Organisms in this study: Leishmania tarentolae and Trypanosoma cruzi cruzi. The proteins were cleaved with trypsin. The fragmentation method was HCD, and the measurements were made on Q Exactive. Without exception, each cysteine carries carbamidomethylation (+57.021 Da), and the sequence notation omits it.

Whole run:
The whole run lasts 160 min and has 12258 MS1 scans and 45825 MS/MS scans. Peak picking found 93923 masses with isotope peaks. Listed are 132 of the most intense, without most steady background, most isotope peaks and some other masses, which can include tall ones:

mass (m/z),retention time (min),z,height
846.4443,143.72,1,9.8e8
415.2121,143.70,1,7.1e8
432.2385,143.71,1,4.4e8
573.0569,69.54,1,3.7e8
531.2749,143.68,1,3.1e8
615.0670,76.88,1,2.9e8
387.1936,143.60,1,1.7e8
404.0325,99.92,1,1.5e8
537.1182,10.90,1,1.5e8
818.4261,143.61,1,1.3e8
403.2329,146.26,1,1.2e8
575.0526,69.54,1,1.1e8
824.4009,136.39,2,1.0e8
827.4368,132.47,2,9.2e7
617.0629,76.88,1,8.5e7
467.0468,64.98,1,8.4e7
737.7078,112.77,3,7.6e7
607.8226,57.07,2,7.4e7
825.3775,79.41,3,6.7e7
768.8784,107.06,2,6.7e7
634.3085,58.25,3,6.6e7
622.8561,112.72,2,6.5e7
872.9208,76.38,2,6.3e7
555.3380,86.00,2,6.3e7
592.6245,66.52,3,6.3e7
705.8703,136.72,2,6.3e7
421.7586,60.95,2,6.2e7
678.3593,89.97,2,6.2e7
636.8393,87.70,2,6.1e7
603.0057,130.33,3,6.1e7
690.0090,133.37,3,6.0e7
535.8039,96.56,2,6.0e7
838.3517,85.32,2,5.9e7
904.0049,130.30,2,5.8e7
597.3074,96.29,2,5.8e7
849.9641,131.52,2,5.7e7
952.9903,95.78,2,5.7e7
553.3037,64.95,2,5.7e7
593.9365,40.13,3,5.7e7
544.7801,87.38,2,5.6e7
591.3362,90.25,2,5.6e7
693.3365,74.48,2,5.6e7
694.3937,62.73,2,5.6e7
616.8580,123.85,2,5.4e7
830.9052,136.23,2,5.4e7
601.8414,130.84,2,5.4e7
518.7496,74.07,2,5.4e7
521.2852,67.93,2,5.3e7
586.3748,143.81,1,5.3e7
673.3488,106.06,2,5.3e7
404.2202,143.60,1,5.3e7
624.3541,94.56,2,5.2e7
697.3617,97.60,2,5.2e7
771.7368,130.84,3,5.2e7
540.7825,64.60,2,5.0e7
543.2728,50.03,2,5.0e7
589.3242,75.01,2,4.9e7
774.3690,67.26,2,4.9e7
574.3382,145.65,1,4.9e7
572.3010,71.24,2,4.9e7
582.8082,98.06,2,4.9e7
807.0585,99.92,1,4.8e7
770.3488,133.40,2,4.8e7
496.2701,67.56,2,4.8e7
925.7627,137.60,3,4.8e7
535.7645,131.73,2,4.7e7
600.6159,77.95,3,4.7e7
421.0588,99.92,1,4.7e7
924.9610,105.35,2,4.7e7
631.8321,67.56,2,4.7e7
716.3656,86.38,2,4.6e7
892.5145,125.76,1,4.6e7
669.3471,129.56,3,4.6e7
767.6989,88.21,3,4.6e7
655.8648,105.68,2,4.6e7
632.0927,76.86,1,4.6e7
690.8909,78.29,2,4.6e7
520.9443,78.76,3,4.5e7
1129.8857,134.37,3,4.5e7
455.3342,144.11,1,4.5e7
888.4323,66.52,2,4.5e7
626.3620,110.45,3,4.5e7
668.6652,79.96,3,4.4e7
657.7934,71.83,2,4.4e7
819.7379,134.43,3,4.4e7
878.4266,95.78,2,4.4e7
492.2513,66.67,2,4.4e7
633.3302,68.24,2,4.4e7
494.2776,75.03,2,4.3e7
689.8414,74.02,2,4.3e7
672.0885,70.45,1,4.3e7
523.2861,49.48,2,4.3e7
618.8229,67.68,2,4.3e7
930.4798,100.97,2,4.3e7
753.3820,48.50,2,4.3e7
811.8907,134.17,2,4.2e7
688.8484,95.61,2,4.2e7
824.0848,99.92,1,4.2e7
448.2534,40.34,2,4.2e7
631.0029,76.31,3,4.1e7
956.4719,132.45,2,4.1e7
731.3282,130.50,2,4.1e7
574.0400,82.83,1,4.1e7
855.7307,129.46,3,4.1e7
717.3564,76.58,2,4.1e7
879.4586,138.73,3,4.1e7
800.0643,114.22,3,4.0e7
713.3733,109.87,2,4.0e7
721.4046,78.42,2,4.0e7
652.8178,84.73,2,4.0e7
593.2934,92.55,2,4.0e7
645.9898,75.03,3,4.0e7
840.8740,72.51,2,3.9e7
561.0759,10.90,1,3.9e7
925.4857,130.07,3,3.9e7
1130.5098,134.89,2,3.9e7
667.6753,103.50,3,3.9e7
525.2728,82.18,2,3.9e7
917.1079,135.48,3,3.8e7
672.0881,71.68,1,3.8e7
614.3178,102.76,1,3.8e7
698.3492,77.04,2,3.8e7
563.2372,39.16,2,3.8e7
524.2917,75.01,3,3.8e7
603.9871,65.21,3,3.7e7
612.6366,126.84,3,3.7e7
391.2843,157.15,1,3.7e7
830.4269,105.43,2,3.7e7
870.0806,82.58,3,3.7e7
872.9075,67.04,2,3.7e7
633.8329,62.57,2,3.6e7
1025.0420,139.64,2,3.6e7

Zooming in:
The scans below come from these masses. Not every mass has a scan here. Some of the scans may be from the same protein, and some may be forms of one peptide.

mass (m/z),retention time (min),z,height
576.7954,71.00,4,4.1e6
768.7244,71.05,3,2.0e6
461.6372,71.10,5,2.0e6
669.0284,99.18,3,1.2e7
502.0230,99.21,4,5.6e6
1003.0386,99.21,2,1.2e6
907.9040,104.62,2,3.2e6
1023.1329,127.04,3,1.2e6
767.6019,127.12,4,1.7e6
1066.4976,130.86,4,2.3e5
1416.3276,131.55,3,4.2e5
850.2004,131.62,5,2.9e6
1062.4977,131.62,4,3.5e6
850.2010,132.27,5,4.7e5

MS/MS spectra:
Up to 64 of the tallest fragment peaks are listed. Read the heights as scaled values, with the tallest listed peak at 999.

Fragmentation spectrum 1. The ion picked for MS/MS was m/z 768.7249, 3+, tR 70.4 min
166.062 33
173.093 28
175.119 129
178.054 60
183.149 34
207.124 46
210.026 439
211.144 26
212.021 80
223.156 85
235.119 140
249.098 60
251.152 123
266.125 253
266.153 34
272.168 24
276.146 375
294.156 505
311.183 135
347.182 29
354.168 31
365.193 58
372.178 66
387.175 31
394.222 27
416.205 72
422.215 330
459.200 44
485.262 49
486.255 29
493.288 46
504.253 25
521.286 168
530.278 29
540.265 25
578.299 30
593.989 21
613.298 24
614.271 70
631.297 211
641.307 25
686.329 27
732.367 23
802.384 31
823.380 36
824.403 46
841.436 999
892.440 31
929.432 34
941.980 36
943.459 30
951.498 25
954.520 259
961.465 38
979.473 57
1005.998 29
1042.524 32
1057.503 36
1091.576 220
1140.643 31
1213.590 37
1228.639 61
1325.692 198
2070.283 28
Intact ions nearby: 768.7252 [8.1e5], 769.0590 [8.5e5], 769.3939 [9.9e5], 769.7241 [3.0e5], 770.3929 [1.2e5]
Peak labels: 175.12 (y1), 631.30 (y5), 841.44 (y7), 954.52 (y8), 1091.58 (y9), 1228.64 (y10), 1325.69 (y11), 892.44 (y15(2+)), 941.98 (y16(2+)), 1006.00 (y17(2+)), 294.16 (b3), 422.22 (b4), 521.29 (b5), 578.30 (b6), 979.47 (b9), 1213.59 (b11), 732.37 (b13(2+)), 614.27 (y5-NH3), 276.15 (b3-H2O), 504.25 (b5-NH3), 824.40 (b8-H2O), 961.47 (b9-H2O), 394.22 (a4), 493.29 (a5), 183.15 (internal LP-CO), 207.12 (internal HP-CO), 211.14 (internal LP), 223.16 (internal HL-CO), 235.12 (internal HP), 251.15 (internal HL), 266.13 (internal HQ), 365.19 (internal VHQ), 372.18 (internal HPH), 459.20 (internal GYTH), 485.26 (internal PHHL)
Peptide candidates:
1. GVHQVGYTHPHHLPIPCAQR | 0.99
Source protein: Uncharacterized protein (LtaPh_2701800, A0A640KK98)

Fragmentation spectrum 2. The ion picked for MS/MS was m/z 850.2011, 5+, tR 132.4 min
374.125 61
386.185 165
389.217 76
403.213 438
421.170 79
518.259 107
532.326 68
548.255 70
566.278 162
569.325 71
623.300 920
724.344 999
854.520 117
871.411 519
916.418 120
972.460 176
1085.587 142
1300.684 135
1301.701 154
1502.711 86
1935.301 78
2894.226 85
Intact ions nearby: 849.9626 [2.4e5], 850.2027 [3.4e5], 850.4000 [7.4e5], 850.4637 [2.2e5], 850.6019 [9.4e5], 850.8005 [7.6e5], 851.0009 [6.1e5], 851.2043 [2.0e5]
Peak labels: 403.21 (y3), 566.28 (y4), 623.30 (y5), 724.34 (y6), 871.41 (y7), 972.46 (y8), 389.22 (b3), 518.26 (b4), 386.19 (y3-NH3), 421.17 (internal QEY)
Peptide candidates:
1. IFQEYIEEKAPGAWQLEDERHMSPEFNTFTGYPMR | 0.60
2. another sequence or form | 0.40
Source protein: Uncharacterized protein (LtaPh_2701800, A0A640KK98), if the peptide is right

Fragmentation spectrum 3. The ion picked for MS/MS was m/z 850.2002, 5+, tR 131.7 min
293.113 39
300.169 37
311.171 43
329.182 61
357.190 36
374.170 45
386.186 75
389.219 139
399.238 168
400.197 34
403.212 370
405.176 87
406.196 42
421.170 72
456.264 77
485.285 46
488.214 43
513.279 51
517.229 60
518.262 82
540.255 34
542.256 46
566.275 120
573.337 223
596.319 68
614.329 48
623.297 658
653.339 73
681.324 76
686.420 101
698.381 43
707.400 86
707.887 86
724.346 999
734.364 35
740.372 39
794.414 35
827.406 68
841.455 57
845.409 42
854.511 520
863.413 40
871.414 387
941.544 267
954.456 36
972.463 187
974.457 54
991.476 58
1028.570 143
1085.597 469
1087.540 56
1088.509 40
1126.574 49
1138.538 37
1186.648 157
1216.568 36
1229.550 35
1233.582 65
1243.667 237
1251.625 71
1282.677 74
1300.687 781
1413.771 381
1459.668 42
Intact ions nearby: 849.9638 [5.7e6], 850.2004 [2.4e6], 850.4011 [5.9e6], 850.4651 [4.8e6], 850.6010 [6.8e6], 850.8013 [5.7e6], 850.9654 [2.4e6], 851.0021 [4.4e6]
Peak labels: 403.21 (y3), 566.28 (y4), 623.30 (y5), 724.35 (y6), 871.41 (y7), 972.46 (y8), 1233.58 (y10), 1459.67 (y12), 389.22 (b3), 518.26 (b4), 681.32 (b5), 794.41 (b6), 1251.63 (b10), 386.19 (y3-NH3), 954.46 (y8-H2O), 311.17 (internal EKA-H2O), 329.18 (internal EKA), 374.17 (internal PEF), 405.18 (internal FQE), 406.20 (internal EYI), 421.17 (internal QEY), 488.21 (internal PEFN), 540.26 (internal PGAWQ), 653.34 (internal PGAWQL)
Peptide candidates:
1. IFQEYIEEKAPGAWQLEDERHMSPEFNTFTGYPMR | 0.90
Source protein: Uncharacterized protein (LtaPh_2701800, A0A640KK98)

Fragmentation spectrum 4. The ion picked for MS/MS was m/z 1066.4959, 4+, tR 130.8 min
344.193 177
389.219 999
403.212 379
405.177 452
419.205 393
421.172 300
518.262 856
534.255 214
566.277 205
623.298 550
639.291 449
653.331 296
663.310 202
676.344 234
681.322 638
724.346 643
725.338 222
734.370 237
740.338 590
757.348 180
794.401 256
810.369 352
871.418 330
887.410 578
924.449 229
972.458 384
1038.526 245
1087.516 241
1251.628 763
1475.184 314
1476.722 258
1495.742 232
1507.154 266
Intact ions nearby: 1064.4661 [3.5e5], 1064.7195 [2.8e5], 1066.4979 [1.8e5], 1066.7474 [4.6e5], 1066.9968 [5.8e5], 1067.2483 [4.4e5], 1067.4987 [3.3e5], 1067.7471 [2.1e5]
Compared with scan 3, the neutral mass is about 15.99 Da heavier. Shared peaks include scan 3's b5, b10, y3, y4, y5, y6, y7 and y8.
Peak labels: 403.21 (y3), 566.28 (y4), 623.30 (y5), 724.35 (y6), 871.42 (y7), 972.46 (y8), 389.22 (b3), 518.26 (b4), 681.32 (b5), 1251.63 (b10), 663.31 (b5-H2O), 653.33 (a5), 405.18 (internal FQE), 421.17 (internal QEY), 534.26 (internal QEYI)
Peptide candidates:
1. IFQEYIEEKAPGAWQLEDERHM[+15.9949]SPEFNTFTGYPMR | 0.90
Source protein: Uncharacterized protein (LtaPh_2701800, A0A640KK98)

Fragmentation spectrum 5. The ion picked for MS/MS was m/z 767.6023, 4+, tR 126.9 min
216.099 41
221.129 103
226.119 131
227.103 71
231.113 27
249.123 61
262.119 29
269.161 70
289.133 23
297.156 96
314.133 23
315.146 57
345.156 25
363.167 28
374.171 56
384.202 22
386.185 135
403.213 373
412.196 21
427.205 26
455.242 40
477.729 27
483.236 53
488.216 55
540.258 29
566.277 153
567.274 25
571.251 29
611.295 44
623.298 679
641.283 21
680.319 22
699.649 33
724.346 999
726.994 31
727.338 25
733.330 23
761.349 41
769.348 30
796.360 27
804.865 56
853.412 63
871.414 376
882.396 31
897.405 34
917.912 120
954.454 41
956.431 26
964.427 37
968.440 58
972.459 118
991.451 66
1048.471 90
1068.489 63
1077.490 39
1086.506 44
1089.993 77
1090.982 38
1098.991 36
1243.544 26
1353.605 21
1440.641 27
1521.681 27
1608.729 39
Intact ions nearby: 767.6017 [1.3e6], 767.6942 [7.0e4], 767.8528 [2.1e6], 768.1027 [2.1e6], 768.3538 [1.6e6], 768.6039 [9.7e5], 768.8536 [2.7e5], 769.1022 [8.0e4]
Relative to scan 3, this peptide measures about 1179.58 Da lighter. Recurring here: scan 3's y3, y4, y5, y6, y7 and y8.
Peak labels: 403.21 (y3), 566.28 (y4), 623.30 (y5), 724.35 (y6), 871.41 (y7), 972.46 (y8), 1086.51 (y9), 226.12 (b3), 297.16 (b4), 483.24 (b5), 611.30 (b6), 968.44 (b9), 1521.68 (b13), 761.35 (b13(2+)), 1608.73 (b14), 804.87 (b14(2+)), 917.91 (b16(2+)), 991.45 (b17(2+)), 1048.47 (b18(2+)), 1098.99 (b19(2+)), 289.13 (y2-NH3), 386.19 (y3-NH3), 427.21 (y7-H2O(2+)), 954.45 (y8-H2O), 477.73 (y8-H2O(2+)), 1068.49 (y9-H2O), 796.36 (b14-NH3(2+)), 1089.99 (b19-H2O(2+)), 269.16 (a4), 455.24 (a5), 216.10 (internal NT), 221.13 (internal TF-CO), 227.10 (internal PE), 231.11 (internal TF-H2O), 249.12 (internal TF), 262.12 (internal FN), 314.13 (internal SPE), 315.15 (internal WQ), 345.16 (internal FNT-H2O), 363.17 (internal FNT), 374.17 (internal PEF), 412.20 (internal PGAW), 488.22 (internal PEFN), 540.26 (internal PGAWQ)
Peptide candidates:
1. APGAWQLEDERHMSPEFNTFTGYPMR | 0.99
Source protein: Uncharacterized protein (LtaPh_2701800, A0A640KK98)

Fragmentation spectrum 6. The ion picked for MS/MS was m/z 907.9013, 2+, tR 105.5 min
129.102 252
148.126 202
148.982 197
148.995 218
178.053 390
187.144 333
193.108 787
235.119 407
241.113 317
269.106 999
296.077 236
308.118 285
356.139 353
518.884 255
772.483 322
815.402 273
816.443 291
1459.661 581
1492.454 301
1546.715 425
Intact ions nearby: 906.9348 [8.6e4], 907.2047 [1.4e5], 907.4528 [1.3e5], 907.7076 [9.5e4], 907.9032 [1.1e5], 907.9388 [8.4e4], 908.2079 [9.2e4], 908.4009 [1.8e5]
Peak labels: 1459.66 (y12), 1546.72 (y13), 269.11 (b2), 356.14 (b3), 241.11 (a2)
Peptide candidates:
1. HMSPEFNTFTGYPMR | 0.60
2. another sequence or form | 0.40
Source protein: Uncharacterized protein (LtaPh_2701800, A0A640KK98), if the peptide is right

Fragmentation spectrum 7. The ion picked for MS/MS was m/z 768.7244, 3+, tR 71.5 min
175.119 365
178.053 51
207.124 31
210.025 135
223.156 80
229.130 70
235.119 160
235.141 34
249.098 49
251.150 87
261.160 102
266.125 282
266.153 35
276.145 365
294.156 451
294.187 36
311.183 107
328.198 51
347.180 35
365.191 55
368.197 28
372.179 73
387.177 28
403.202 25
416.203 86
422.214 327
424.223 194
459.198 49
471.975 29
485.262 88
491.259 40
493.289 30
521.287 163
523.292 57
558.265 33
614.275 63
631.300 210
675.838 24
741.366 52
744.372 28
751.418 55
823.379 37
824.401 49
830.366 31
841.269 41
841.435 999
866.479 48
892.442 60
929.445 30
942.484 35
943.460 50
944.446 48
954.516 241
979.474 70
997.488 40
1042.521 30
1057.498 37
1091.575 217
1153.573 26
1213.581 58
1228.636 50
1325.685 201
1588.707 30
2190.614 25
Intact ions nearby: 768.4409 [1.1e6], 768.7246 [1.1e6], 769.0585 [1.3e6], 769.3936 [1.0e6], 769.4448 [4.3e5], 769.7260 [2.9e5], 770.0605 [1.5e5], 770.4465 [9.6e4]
Same precursor as scan 1. Recurring here: scan 1's y1, y5, y7, y8, y9, y10, y11 and y15(2+).
Peak labels: 175.12 (y1), 631.30 (y5), 841.44 (y7), 954.52 (y8), 1091.58 (y9), 1228.64 (y10), 1325.69 (y11), 892.44 (y15(2+)), 294.16 (b3), 422.21 (b4), 521.29 (b5), 741.37 (b7), 979.47 (b9), 1213.58 (b11), 614.28 (y5-NH3), 997.49 (y17-NH3(2+)), 276.15 (b3-H2O), 824.40 (b8-H2O), 493.29 (a5), 207.12 (internal HP-CO), 223.16 (internal HL-CO), 235.12 (internal HP), 251.15 (internal HL), 266.13 (internal HQ), 365.19 (internal VHQ), 372.18 (internal HPH), 459.20 (internal GYTH), 485.26 (internal PHHL)
Peptide candidates:
1. GVHQVGYTHPHHLPIPCAQR | 0.99
Source protein: Uncharacterized protein (LtaPh_2701800, A0A640KK98)

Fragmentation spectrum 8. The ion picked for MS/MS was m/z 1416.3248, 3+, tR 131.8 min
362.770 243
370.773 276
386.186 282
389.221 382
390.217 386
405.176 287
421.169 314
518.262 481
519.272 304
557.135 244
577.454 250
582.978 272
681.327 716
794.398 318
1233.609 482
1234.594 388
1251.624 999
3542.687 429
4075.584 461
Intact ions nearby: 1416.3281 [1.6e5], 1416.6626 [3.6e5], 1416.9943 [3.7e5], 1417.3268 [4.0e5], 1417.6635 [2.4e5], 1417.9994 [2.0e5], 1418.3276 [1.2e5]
Same neutral mass as scan 3, in a different charge state and at about the same time. Recurring here: scan 3's b3, b4, b5, b6 and b10.
Peak labels: 389.22 (b3), 518.26 (b4), 681.33 (b5), 794.40 (b6), 1251.62 (b10), 386.19 (y3-NH3), 1233.61 (b10-H2O), 1234.59 (b10-NH3), 405.18 (internal FQE), 421.17 (internal QEY)
Peptide candidates:
1. IFQEYIEEKAPGAWQLEDERHMSPEFNTFTGYPMR | 0.60
2. another sequence or form | 0.40
Source protein: Uncharacterized protein (LtaPh_2701800, A0A640KK98), if the peptide is right

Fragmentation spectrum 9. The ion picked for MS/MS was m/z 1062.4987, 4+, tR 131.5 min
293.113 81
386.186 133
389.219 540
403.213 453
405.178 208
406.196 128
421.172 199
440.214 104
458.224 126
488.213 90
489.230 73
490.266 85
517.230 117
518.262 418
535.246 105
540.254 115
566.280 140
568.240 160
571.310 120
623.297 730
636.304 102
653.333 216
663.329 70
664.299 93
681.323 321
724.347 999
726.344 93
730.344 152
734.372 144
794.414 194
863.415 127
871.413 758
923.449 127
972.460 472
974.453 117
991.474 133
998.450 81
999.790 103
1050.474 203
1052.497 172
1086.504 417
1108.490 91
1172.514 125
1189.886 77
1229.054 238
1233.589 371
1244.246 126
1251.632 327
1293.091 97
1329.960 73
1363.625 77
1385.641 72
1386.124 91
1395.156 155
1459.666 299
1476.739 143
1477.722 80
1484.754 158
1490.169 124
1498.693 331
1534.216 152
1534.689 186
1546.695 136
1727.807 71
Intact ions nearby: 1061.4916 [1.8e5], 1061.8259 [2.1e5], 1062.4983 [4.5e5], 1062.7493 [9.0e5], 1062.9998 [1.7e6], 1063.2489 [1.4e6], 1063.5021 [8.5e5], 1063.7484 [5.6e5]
The same neutral mass as scan 3, in a different charge state and at about the same time. The peaks in common include scan 3's y3, y4, y5, y6, y7, y8, y10 and y12.
Peak labels: 403.21 (y3), 566.28 (y4), 623.30 (y5), 724.35 (y6), 871.41 (y7), 972.46 (y8), 1086.50 (y9), 1233.59 (y10), 1459.67 (y12), 730.34 (y12(2+)), 1546.70 (y13), 1050.47 (y17(2+)), 1172.51 (y19(2+)), 1229.05 (y20(2+)), 1293.09 (y21(2+)), 1386.12 (y22(2+)), 1498.69 (y25(2+)), 1534.22 (y26(2+)), 389.22 (b3), 518.26 (b4), 681.32 (b5), 794.41 (b6), 923.45 (b7), 1052.50 (b8), 1251.63 (b10), 1476.74 (b13), 386.19 (y3-NH3), 535.25 (y9-NH3(2+)), 1490.17 (y25-NH3(2+)), 664.30 (b5-NH3), 1385.64 (b23-H2O(2+)), 490.27 (a4), 653.33 (a5), 293.11 (internal EY), 405.18 (internal FQE), 406.20 (internal EYI), 421.17 (internal QEY), 458.22 (internal EEKA), 488.21 (internal PEFN), 540.25 (internal PGAWQ), 568.24 (internal FQEY)
Peptide candidates:
1. IFQEYIEEKAPGAWQLEDERHMSPEFNTFTGYPMR | 0.99
Source protein: Uncharacterized protein (LtaPh_2701800, A0A640KK98)

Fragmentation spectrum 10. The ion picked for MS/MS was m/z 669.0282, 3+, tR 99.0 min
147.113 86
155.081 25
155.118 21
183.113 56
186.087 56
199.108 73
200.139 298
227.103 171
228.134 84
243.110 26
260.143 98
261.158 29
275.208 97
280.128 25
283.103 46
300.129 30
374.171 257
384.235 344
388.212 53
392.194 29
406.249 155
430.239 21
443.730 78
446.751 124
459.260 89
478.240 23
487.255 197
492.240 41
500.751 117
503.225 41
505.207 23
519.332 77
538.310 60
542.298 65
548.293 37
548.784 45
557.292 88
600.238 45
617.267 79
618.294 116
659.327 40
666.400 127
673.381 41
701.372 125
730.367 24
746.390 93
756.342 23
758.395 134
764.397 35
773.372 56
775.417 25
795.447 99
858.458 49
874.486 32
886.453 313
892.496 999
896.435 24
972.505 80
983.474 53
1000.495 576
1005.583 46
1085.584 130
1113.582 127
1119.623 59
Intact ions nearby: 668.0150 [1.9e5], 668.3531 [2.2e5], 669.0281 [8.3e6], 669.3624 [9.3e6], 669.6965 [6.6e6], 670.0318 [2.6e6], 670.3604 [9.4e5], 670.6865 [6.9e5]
Peak labels: 147.11 (y1), 275.21 (y2), 406.25 (y3), 519.33 (y4), 666.40 (y5), 795.45 (y6), 892.50 (y7), 446.75 (y7(2+)), 1005.58 (y8), 1119.62 (y9), 228.13 (b2), 384.24 (b3), 538.31 (b5), 701.37 (b6), 758.40 (b7), 886.45 (b8), 443.73 (b8(2+)), 1000.50 (b9), 500.75 (b9(2+)), 1113.58 (b10), 557.29 (b10(2+)), 874.49 (y7-H2O), 983.47 (b9-NH3), 492.24 (b9-NH3(2+)), 548.29 (b10-H2O(2+)), 548.78 (b10-NH3(2+)), 200.14 (a2), 673.38 (a6), 858.46 (a8), 972.51 (a9), 1085.58 (a10), 155.08 (internal PG), 186.09 (internal GQ), 199.11 (internal PE-CO), 227.10 (internal PE), 243.11 (internal QN), 260.14 (internal MK), 261.16 (internal FI), 300.13 (internal GQN), 374.17 (internal PEF), 487.26 (internal LPEF), 503.23 (internal PGYGQ), 617.27 (internal PGYGQN), 618.29 (internal PEFIM), 746.39 (internal PEFIMK)
Peptide candidates:
1. NLRPGYGQNLPEFIMKK | 0.99
Source protein: Uncharacterized protein (LtaPh_2701800, A0A640KK98)

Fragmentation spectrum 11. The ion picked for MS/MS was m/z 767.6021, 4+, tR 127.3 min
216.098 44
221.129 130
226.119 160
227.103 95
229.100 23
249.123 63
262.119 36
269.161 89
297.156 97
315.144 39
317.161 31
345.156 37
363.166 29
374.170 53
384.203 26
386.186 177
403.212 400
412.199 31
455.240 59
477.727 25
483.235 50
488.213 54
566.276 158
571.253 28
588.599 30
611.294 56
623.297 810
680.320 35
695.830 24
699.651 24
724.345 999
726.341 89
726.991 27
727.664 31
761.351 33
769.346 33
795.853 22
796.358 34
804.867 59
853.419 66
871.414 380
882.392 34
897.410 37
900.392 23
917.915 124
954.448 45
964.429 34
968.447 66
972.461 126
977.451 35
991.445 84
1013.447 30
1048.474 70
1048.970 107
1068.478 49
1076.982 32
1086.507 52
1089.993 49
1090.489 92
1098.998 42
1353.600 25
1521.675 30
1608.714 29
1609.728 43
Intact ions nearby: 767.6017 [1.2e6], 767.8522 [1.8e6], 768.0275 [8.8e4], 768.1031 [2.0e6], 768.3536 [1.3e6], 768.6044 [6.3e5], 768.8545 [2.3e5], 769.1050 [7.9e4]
The same precursor as scan 5 and at about the same time. Shared peaks include that scan's b19(2+), y3, y4, y5, y6, y7, y8 and y9.
Peak labels: 403.21 (y3), 566.28 (y4), 623.30 (y5), 724.35 (y6), 871.41 (y7), 972.46 (y8), 1086.51 (y9), 226.12 (b3), 297.16 (b4), 483.24 (b5), 611.29 (b6), 853.42 (b8), 968.45 (b9), 695.83 (b12(2+)), 761.35 (b13(2+)), 1608.71 (b14), 804.87 (b14(2+)), 917.92 (b16(2+)), 991.45 (b17(2+)), 1048.47 (b18(2+)), 1099.00 (b19(2+)), 386.19 (y3-NH3), 954.45 (y8-H2O), 477.73 (y8-H2O(2+)), 795.85 (b14-H2O(2+)), 796.36 (b14-NH3(2+)), 1089.99 (b19-H2O(2+)), 1090.49 (b19-NH3(2+)), 269.16 (a4), 455.24 (a5), 216.10 (internal NT), 221.13 (internal TF-CO), 227.10 (internal PE), 229.10 (internal PM), 249.12 (internal TF), 262.12 (internal FN), 315.14 (internal WQ), 345.16 (internal FNT-H2O), 363.17 (internal FNT), 374.17 (internal PEF), 412.20 (internal PGAW), 488.21 (internal PEFN), 1048.97 (b18(2+) M+1), 1609.73 (b14 M+1)
Peptide candidates:
1. APGAWQLEDERHMSPEFNTFTGYPMR | 0.99
Source protein: Uncharacterized protein (LtaPh_2701800, A0A640KK98)

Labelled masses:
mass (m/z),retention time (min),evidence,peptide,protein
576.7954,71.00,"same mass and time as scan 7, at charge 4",GVHQVGYTHPHHLPIPCAQR,Uncharacterized protein (A0A640KK98)
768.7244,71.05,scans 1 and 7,GVHQVGYTHPHHLPIPCAQR,Uncharacterized protein (A0A640KK98)
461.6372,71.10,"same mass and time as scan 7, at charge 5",GVHQVGYTHPHHLPIPCAQR,Uncharacterized protein (A0A640KK98)
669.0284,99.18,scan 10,NLRPGYGQNLPEFIMKK,Uncharacterized protein (A0A640KK98)
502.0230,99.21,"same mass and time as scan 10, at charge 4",NLRPGYGQNLPEFIMKK,Uncharacterized protein (A0A640KK98)
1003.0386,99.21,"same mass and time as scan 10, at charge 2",NLRPGYGQNLPEFIMKK,Uncharacterized protein (A0A640KK98)
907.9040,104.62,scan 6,HMSPEFNTFTGYPMR (uncertain),"Uncharacterized protein (A0A640KK98), if the peptide is right"
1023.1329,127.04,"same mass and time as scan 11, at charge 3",APGAWQLEDERHMSPEFNTFTGYPMR,Uncharacterized protein (A0A640KK98)
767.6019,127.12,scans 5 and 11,APGAWQLEDERHMSPEFNTFTGYPMR,Uncharacterized protein (A0A640KK98)
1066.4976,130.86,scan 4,IFQEYIEEKAPGAWQLEDERHM[+15.9949]SPEFNTFTGYPMR,Uncharacterized protein (A0A640KK98)
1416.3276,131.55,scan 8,IFQEYIEEKAPGAWQLEDERHMSPEFNTFTGYPMR (uncertain),"Uncharacterized protein (A0A640KK98), if the peptide is right"
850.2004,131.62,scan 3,IFQEYIEEKAPGAWQLEDERHMSPEFNTFTGYPMR,Uncharacterized protein (A0A640KK98)
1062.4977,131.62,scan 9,IFQEYIEEKAPGAWQLEDERHMSPEFNTFTGYPMR,Uncharacterized protein (A0A640KK98)
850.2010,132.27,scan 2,IFQEYIEEKAPGAWQLEDERHMSPEFNTFTGYPMR (uncertain),"Uncharacterized protein (A0A640KK98), if the peptide is right"

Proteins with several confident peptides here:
- Scans 1, 3, 4, 5, 7, 9, 10 and 11: 4 peptides of Uncharacterized protein (LtaPh_2701800, A0A640KK98). These scans cover residues 9-28 and 38-89 of its 179 residues. Scans 2, 6 and 8 may belong here too.